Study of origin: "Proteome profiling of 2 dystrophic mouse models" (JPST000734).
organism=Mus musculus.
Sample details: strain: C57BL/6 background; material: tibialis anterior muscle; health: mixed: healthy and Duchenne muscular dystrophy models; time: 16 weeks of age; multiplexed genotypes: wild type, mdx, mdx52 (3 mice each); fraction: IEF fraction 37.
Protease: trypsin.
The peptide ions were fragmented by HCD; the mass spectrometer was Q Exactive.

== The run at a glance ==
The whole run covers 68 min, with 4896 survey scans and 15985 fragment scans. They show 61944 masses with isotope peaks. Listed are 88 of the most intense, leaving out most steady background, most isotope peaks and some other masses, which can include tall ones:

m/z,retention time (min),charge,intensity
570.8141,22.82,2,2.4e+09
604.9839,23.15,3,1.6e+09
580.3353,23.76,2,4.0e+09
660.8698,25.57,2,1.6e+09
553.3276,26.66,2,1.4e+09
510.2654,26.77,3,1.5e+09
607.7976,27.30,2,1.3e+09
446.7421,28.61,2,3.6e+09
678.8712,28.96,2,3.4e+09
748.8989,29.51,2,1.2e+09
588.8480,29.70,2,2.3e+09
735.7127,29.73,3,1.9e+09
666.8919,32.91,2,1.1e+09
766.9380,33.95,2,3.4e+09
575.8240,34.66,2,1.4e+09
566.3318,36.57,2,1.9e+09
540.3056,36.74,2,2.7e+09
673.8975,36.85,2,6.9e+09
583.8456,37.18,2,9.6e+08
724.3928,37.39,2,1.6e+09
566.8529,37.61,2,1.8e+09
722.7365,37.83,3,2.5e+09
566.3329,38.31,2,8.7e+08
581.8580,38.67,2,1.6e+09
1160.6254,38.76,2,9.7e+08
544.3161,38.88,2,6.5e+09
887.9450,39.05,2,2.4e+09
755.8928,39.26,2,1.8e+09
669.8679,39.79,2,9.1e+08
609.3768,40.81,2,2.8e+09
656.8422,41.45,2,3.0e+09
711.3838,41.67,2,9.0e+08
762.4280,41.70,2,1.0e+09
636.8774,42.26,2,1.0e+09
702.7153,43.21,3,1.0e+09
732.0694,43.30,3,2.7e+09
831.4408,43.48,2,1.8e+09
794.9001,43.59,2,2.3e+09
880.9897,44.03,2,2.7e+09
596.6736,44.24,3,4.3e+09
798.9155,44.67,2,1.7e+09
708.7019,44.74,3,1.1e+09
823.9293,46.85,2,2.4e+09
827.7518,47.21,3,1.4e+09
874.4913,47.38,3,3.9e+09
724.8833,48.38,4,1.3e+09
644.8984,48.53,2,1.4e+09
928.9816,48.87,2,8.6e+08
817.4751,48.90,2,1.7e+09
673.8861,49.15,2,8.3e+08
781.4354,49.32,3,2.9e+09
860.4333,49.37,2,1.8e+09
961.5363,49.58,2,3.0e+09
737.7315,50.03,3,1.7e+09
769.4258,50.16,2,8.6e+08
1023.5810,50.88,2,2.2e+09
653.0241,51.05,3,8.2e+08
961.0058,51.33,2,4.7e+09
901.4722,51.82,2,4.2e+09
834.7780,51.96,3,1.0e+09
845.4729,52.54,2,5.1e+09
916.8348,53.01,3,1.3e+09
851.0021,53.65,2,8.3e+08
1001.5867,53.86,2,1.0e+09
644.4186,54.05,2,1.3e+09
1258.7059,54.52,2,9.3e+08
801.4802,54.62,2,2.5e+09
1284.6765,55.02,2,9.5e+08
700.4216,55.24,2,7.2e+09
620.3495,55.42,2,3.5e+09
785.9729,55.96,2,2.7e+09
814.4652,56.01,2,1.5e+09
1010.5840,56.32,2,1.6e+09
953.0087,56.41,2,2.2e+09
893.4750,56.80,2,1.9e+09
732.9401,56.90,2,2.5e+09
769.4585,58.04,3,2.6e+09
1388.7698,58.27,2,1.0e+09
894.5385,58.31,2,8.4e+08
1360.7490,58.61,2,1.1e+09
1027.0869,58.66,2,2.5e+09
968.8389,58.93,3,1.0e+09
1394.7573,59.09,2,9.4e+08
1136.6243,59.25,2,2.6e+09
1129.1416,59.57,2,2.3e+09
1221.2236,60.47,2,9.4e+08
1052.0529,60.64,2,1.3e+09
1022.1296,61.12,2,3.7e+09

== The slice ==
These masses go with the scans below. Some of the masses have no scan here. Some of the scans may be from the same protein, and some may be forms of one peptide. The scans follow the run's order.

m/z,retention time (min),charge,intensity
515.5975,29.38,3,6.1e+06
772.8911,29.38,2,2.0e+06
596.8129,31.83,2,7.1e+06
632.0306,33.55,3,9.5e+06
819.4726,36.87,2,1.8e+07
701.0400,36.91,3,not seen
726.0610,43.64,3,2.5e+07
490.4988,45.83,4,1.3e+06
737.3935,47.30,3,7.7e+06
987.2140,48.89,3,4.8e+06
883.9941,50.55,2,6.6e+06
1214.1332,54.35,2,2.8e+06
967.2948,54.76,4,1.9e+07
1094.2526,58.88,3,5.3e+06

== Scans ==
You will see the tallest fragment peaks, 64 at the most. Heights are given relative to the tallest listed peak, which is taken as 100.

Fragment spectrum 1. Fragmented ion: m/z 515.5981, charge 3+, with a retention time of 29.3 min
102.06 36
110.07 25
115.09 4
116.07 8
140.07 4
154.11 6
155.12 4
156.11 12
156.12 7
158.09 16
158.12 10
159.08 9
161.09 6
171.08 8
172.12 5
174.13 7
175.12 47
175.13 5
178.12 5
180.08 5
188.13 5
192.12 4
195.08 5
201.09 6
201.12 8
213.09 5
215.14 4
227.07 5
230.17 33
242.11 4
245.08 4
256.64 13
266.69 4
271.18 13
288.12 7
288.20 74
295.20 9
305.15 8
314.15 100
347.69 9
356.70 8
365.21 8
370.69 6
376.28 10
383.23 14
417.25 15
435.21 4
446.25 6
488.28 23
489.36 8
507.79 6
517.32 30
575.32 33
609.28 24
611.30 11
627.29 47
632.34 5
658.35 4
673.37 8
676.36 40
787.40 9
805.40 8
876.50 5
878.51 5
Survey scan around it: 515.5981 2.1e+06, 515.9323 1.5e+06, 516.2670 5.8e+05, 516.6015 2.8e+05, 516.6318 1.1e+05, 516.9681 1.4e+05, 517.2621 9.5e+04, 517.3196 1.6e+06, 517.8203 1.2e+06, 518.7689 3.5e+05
Sequence: [+229.1629]-H[+15.9949]EDLETSAELR
Confidence: 90%
Close rivals: n/a
Source protein: Titin (Ttn, A2ASS6)
What each peak is:
- Imm-E, 102.06
- Imm-H, 110.07
- y(1)-17, 158.09
- internal SA, 159.08
- y(1), 175.12
- b(1)^2, 192.12
- internal AE, 201.09
- internal ED-18, 227.07
- tag ion, 230.17
- internal ED, 245.08
- b(2)^2, 256.64
- y(2)-17, 271.18
- internal SAE, 288.12
- y(2), 288.20
- b(3)-18^2, 305.15
- b(3)^2, 314.15
- b(4)^2, 370.69
- b(1), 383.23
- y(3), 417.25
- b(5)^2, 435.21
- y(4), 488.28
- y(5), 575.32
- b(3)-18, 609.28
- b(3), 627.29
- y(6)-18, 658.35
- y(6), 676.36
- y(7)-18, 787.40
- y(7), 805.40

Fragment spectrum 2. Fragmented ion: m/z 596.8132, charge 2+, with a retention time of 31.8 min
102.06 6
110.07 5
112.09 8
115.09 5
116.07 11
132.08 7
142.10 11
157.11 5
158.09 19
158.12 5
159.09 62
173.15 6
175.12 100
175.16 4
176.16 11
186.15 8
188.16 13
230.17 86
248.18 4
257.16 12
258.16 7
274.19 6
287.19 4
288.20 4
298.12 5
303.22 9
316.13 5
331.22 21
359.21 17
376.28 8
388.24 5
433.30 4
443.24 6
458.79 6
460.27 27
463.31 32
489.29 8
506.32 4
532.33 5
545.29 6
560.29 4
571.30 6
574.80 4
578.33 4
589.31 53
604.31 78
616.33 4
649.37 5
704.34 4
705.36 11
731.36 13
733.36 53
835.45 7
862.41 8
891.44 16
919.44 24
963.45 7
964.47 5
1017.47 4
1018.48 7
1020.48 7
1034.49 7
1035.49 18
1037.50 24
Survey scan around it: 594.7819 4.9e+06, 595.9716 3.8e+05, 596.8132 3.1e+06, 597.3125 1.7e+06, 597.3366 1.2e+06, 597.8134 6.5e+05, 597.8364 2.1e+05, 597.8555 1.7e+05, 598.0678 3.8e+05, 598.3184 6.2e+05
Sequence: [+229.1629]-TGTDEWVR
Confidence: 99%
Close rivals: n/a
Source protein: Titin (Ttn, A2ASS6)
What each peak is:
- Imm-E, 102.06
- Imm-R-17, 112.09
- y(1)-18, 157.11
- y(1)-17, 158.09
- Imm-W, 159.09
- y(1), 175.12
- tag ion, 230.17
- y(2)-17, 257.16
- y(2), 274.19
- internal EW-18, 298.12
- a(1), 303.22
- internal EW, 316.13
- b(1), 331.22
- b(2), 388.24
- y(3)-17, 443.24
- y(3), 460.27
- b(3), 489.29
- y(4)-18, 571.30
- y(4), 589.31
- b(4), 604.31
- y(5), 704.34
- a(5), 705.36
- b(5), 733.36
- y(7), 862.41
- a(6), 891.44
- b(6), 919.44

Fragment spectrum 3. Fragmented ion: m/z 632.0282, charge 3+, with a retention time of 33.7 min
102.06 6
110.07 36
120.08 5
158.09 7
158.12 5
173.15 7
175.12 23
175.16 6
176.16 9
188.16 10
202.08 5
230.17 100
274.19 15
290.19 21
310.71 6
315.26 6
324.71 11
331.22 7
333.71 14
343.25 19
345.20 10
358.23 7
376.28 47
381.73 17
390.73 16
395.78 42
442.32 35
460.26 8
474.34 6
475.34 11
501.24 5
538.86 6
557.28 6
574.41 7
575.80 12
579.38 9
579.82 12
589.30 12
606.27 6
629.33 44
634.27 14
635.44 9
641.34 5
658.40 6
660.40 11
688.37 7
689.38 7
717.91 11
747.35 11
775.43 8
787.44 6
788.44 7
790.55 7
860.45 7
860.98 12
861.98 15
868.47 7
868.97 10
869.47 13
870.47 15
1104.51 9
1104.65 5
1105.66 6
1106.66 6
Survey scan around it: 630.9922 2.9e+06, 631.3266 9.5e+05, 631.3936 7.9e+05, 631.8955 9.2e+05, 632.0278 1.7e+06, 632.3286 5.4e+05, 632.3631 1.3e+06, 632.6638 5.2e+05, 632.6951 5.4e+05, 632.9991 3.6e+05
Sequence: [+229.1629]-DC[+57.0215]EIIEDGK[+229.1629]K[+229.1629]
Confidence: 90%
Close rivals: n/a
Source protein: Titin (Ttn, A2ASS6)
What each peak is:
- Imm-E, 102.06
- tag ion, 230.17
- b(1), 345.20
- y(1), 376.28
- y(3)^2, 395.78
- a(3), 606.27
- b(3), 634.27
- b(4), 747.35
- y(9)^2, 775.43
- y(3), 790.55
- b(7), 1104.51

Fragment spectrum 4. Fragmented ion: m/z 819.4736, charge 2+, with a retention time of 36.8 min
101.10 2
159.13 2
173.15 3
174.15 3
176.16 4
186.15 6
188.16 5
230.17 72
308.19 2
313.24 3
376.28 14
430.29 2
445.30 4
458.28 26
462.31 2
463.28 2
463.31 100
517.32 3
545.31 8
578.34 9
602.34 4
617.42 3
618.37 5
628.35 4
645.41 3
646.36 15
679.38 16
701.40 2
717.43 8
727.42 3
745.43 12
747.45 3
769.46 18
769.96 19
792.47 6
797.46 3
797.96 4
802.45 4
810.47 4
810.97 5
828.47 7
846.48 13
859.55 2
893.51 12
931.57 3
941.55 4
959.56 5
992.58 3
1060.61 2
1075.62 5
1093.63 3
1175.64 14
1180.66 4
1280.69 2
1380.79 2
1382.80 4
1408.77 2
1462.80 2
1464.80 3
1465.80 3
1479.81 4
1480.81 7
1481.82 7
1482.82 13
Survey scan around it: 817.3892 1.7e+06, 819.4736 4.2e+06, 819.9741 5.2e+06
Sequence: [+229.1629]-K[+100.0160]STVTITDSK[+229.1629]
Confidence: 90%
Close rivals: n/a
Source protein: Titin (Ttn, A2ASS6)
What each peak is:
- tag ion, 230.17
- y(1), 376.28
- a(1), 430.29
- y(2)-18, 445.30
- b(1), 458.28
- y(2), 463.31
- a(2), 517.32
- b(2), 545.31
- y(3), 578.34
- a(3), 618.37
- b(3)-18, 628.35
- b(3), 646.36
- y(4), 679.38
- a(4), 717.43
- b(4)-18, 727.42
- b(4), 745.43
- y(5), 792.47
- p-18^2, 810.47
- p-18^2 iso1, 810.97
- b(5)-18, 828.47
- b(5), 846.48
- y(6), 893.51
- a(6), 931.57
- b(6)-18, 941.55
- b(6), 959.56
- y(7), 992.58
- b(7), 1060.61
- y(8)-18, 1075.62
- y(8), 1093.63
- b(8), 1175.64
- y(9), 1180.66

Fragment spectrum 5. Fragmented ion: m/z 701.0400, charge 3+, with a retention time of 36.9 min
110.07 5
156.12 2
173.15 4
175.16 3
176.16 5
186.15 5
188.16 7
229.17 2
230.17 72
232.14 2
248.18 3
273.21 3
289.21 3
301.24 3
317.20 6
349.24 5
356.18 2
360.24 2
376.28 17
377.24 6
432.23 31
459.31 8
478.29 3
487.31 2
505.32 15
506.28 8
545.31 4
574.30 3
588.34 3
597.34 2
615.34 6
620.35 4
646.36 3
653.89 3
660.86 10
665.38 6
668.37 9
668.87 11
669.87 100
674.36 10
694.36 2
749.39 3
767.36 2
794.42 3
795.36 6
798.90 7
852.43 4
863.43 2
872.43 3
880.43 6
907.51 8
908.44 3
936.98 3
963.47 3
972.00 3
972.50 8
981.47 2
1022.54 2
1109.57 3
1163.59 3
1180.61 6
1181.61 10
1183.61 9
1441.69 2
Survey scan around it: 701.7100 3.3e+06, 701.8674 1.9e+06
Sequence: [+229.1629]-FEC[+57.0215]EISK[+229.1629]EN[+0.9840]EK[+229.1629]
Confidence: 99%
Close rivals: n/a
Source protein: Titin (Ttn, A2ASS6)
What each peak is:
- tag ion, 230.17
- a(1), 349.24
- y(1), 376.28
- b(1), 377.24
- a(2), 478.29
- y(2)-18, 487.31
- y(2), 505.32
- b(2), 506.28
- y(5)-17^2, 545.31
- y(6)-18^2, 588.34
- y(6)^2, 597.34
- y(3), 620.35
- y(7)^2, 653.89
- y(4), 749.39
- a(4), 767.36
- b(4), 795.36
- b(9)^2, 798.90
- b(5), 908.44

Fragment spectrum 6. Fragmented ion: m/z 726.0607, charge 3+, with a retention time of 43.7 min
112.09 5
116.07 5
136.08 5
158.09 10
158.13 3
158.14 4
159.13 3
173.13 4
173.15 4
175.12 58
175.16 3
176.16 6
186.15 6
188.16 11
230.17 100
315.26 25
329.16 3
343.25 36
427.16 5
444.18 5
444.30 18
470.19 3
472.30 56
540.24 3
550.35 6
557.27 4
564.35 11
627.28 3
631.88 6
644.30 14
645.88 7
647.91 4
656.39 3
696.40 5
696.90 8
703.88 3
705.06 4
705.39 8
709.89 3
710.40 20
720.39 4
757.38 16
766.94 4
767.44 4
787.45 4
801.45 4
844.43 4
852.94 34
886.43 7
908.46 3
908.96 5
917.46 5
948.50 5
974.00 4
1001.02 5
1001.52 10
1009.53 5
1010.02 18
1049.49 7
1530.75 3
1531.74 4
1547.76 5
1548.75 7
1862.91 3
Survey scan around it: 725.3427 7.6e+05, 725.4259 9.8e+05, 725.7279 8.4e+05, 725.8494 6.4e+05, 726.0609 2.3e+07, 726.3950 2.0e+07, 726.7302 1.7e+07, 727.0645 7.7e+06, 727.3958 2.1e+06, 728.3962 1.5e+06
Sequence: [+229.1629]-LEPSNK[+229.1629]YEISIDGD[-18.0106]R
Confidence: 70%
Close rivals: [+229.1629]-LEPSNK[+229.1629]YEISID[-18.0106]GDR 20%
The fragments leave the site open.
Source protein: Titin (Ttn, A2ASS6)
What each peak is, assuming the first:
- Imm-R-17, 112.09
- Imm-Y, 136.08
- y(1)-17, 158.09
- y(1), 175.12
- tag ion, 230.17
- a(1), 315.26
- y(3), 329.16
- b(1), 343.25
- y(4)-17, 427.16
- y(4), 444.18
- a(2), 444.30
- b(2), 472.30
- y(5)-17, 540.24
- y(5), 557.27
- b(6)^2, 564.35
- y(6)-17, 627.28
- y(6), 644.30
- b(7)^2, 645.88
- internal PSNK[+229.1629], 656.39
- y(10)^2, 703.88
- b(8)^2, 710.40
- p-17^3, 720.39
- y(7), 757.38
- b(9)^2, 766.94
- b(9)^2 iso1, 767.44
- b(10)-18^2, 801.45
- y(13)-17^2, 844.43
- y(13)^2, 852.94
- y(8), 886.43
- y(14)-18^2, 908.46
- y(14)-18^2 iso1, 908.96
- y(14)^2, 917.46
- internal PSNK[+229.1629]YE, 948.50
- y(9), 1049.49

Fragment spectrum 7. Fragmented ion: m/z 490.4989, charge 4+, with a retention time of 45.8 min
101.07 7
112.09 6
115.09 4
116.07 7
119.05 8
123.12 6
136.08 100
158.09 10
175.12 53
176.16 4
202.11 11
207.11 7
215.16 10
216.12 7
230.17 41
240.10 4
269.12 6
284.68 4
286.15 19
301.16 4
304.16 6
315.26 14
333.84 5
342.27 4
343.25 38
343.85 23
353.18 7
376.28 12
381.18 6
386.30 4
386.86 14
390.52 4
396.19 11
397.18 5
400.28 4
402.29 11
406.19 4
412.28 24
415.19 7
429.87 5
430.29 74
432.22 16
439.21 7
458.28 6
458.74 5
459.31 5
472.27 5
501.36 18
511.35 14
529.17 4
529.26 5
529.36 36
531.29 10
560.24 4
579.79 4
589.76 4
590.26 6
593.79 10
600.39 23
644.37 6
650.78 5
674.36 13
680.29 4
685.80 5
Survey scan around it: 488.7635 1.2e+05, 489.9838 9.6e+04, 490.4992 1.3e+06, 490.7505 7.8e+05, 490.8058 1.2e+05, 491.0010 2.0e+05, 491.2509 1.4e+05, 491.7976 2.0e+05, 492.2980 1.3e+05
Sequence: [+229.1629]-ISVAYQQEELVQER, carrying a calcium ion in place of two protons (+37.947 Da) at an undetermined site
Confidence: 90%
Close rivals: n/a
Source protein: Titin (Ttn, A2ASS6)
What each peak is:
- Imm-Q, 101.07
- Imm-R-17, 112.09
- Imm-Y, 136.08
- y(1)-17, 158.09
- y(1), 175.12
- tag ion, 230.17
- y(2)-18, 286.15
- y(2), 304.16
- a(1), 315.26
- b(1), 343.25
- y(6)-18^2, 397.18
- a(2), 402.29
- y(6)^2, 406.19
- b(2)-18, 412.28
- y(3)-17, 415.19
- b(2), 430.29
- y(3), 432.22
- a(3), 501.36
- b(3)-18, 511.35
- b(3), 529.36
- y(4), 531.29
- y(9)-18^2, 589.76
- y(9)-17^2, 590.26
- b(4), 600.39
- y(5), 644.37
- y(10)^2, 680.29

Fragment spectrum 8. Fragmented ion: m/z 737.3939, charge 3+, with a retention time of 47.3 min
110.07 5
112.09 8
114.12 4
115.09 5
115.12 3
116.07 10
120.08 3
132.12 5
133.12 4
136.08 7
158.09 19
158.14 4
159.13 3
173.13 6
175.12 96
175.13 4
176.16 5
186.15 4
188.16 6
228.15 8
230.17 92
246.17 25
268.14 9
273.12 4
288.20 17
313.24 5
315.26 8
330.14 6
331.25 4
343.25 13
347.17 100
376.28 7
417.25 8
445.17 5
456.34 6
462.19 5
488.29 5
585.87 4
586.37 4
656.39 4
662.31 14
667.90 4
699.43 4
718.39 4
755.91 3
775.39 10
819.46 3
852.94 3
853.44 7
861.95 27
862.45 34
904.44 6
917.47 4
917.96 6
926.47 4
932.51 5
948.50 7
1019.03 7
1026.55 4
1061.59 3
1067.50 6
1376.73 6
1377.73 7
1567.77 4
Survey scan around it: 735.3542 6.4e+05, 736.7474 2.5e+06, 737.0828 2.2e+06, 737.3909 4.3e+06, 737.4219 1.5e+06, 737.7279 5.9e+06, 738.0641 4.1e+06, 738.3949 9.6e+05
Sequence: unidentified

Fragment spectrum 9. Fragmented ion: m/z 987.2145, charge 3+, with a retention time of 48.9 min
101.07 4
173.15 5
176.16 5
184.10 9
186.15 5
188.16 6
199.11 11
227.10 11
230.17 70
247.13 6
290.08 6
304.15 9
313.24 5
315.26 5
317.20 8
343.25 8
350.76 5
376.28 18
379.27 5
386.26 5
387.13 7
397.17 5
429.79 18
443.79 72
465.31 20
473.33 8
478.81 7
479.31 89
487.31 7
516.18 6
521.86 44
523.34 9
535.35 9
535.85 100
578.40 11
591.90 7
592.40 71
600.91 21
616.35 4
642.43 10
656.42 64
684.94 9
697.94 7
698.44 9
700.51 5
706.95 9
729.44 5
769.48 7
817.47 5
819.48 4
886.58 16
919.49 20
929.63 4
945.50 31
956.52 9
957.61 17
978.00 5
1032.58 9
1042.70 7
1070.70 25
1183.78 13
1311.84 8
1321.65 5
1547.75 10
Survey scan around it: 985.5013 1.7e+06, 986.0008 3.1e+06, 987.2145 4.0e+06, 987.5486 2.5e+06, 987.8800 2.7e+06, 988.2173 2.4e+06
Sequence: [+229.1629]-LK[+229.1629]GEALLQTPEC[+57.0215]EIK[+100.0160]EEGK[+229.1629]
Confidence: 90%
Close rivals: n/a
Source protein: Titin (Ttn, A2ASS6)
What each peak is:
- Imm-Q, 101.07
- internal TP, 199.11
- internal PE, 227.10
- tag ion, 230.17
- internal EC[+57.0215], 290.08
- a(1), 315.26
- b(1), 343.25
- b(2)^2, 350.76
- y(1), 376.28
- b(3)^2, 379.27
- internal PEC[+57.0215], 387.13
- b(4)^2, 443.79
- b(5)^2, 479.31
- internal PEC[+57.0215]E, 516.18
- b(6)^2, 535.85
- b(7)^2, 592.40
- b(8)^2, 656.42
- b(9)-18^2, 697.94
- b(9)-18^2 iso1, 698.44
- b(2), 700.51
- b(9)^2, 706.95
- b(4), 886.58
- y(5), 919.49
- b(5), 957.61
- y(6), 1032.58
- a(6), 1042.70
- b(6), 1070.70
- b(7), 1183.78
- b(8), 1311.84
- y(8), 1321.65
- y(10), 1547.75

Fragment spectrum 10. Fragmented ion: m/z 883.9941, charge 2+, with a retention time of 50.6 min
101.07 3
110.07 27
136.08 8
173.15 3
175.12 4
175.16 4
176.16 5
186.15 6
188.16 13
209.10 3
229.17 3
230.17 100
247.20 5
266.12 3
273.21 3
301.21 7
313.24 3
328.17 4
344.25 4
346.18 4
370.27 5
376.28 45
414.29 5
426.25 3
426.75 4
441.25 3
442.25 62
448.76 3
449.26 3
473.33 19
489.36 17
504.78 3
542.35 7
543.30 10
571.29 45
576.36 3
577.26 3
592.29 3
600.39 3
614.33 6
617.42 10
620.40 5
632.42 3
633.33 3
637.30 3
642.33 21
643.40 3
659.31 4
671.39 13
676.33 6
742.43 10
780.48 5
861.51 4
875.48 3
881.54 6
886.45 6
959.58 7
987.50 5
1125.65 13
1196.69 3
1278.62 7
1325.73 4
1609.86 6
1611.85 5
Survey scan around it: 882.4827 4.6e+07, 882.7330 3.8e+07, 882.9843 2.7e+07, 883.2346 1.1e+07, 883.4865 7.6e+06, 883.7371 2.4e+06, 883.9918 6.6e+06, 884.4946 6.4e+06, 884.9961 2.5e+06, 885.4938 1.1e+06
Sequence: [+229.1629]-PDEAPFTYQLK[+229.1629]
Confidence: 99%
Close rivals: n/a
Source protein: Titin (Ttn, A2ASS6)
What each peak is:
- Imm-Q, 101.07
- Imm-Y, 136.08
- tag ion, 230.17
- internal PFT-18, 328.17
- internal PFT, 346.18
- y(1), 376.28
- b(2), 442.25
- y(2), 489.36
- a(3), 543.30
- b(3), 571.29
- y(3)-17, 600.39
- a(4), 614.33
- y(3), 617.42
- internal PFTYQ, 637.30
- b(4), 642.33
- y(4), 780.48
- p-17^2, 875.48
- y(5), 881.54
- b(6), 886.45
- b(7), 987.50
- y(7), 1125.65
- y(8), 1196.69
- b(9), 1278.62
- y(9), 1325.73

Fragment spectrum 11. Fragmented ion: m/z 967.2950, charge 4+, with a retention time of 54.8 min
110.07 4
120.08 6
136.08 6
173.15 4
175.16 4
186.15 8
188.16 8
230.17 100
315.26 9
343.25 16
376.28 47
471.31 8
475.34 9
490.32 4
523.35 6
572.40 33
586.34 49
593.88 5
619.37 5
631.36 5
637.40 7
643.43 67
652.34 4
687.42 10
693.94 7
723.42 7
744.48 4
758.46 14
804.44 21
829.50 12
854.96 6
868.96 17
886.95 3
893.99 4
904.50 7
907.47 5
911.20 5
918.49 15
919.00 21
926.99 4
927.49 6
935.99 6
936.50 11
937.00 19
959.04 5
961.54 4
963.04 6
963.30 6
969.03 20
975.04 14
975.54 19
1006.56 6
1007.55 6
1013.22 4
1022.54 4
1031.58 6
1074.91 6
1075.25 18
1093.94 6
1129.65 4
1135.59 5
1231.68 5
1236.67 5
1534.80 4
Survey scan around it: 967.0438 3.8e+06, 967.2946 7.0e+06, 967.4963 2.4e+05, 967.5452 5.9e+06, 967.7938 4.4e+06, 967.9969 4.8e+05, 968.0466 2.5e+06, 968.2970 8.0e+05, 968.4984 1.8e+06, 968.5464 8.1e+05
Sequence: [+229.1629]-LQDYTGVEK[+229.1629]DEVILQC[+57.0215]EISK[+229.1629]ADAPVK[+229.1629] at M+1
Confidence: 99%
Close rivals: n/a
Source protein: Titin (Ttn, A2ASS6)
What each peak is:
- Imm-Y, 136.08
- tag ion, 230.17
- a(1), 315.26
- b(1), 343.25
- y(1), 376.28
- b(2), 471.31
- y(2), 475.34
- y(3), 572.40
- b(3), 586.34
- y(7)^2, 593.88
- internal SK[+229.1629]AD, 631.36
- y(8)^2, 637.40
- y(4), 643.43
- internal EISK[+229.1629], 687.42
- y(9)^2, 693.94
- y(5), 758.46
- b(10)^2, 804.44
- y(6), 829.50
- b(11)^2, 868.96
- y(12)-17^2, 893.99
- b(6), 907.47
- b(12)^2, 918.49
- b(12)^2 iso1, 919.00
- y(13)^2, 959.04
- b(13)^2, 975.04
- b(13)^2 iso1, 975.54
- b(14)^2, 1031.58
- b(22)^3, 1074.91
- b(22)^3 iso1, 1075.25
- y(23)^3, 1093.94
- y(16)^2, 1129.65
- b(8), 1135.59

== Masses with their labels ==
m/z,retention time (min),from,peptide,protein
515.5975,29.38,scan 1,[+229.1629]-H[+15.9949]EDLETSAELR,Ttn
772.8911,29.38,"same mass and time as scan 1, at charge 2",[+229.1629]-H[+15.9949]EDLETSAELR,Ttn
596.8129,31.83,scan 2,[+229.1629]-TGTDEWVR,Ttn
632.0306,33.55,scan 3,[+229.1629]-DC[+57.0215]EIIEDGK[+229.1629]K[+229.1629],Ttn
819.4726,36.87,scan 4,[+229.1629]-K[+100.0160]STVTITDSK[+229.1629],Ttn
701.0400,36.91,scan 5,[+229.1629]-FEC[+57.0215]EISK[+229.1629]EN[+0.9840]EK[+229.1629],Ttn
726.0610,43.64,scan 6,[+229.1629]-LEPSNK[+229.1629]YEISIDGD[-18.0106]R (site uncertain),Ttn
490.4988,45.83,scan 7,[+229.1629]-ISVAYQQEELVQER with a calcium ion in place of two protons (+37.947 Da) (unlocalised),Ttn
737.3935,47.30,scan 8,unlabelled,-
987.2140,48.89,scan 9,[+229.1629]-LK[+229.1629]GEALLQTPEC[+57.0215]EIK[+100.0160]EEGK[+229.1629],Ttn
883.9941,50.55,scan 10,[+229.1629]-PDEAPFTYQLK[+229.1629],Ttn
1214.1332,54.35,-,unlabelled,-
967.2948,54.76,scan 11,[+229.1629]-LQDYTGVEK[+229.1629]DEVILQC[+57.0215]EISK[+229.1629]ADAPVK[+229.1629] at M+1,Ttn
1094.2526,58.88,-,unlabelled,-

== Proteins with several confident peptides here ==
- Scans 1, 2, 3, 4, 5, 6, 7, 9, 10 and 11: 10 peptides of Titin (Ttn, A2ASS6). These scans cover residues 9585-9599, 9706-9716, 11285-11298, 12890-12900, 13584-13593, 13813-13838, 13930-13948, 14182-14192, 15534-15543 and 15814-15821 of its 35213 residues.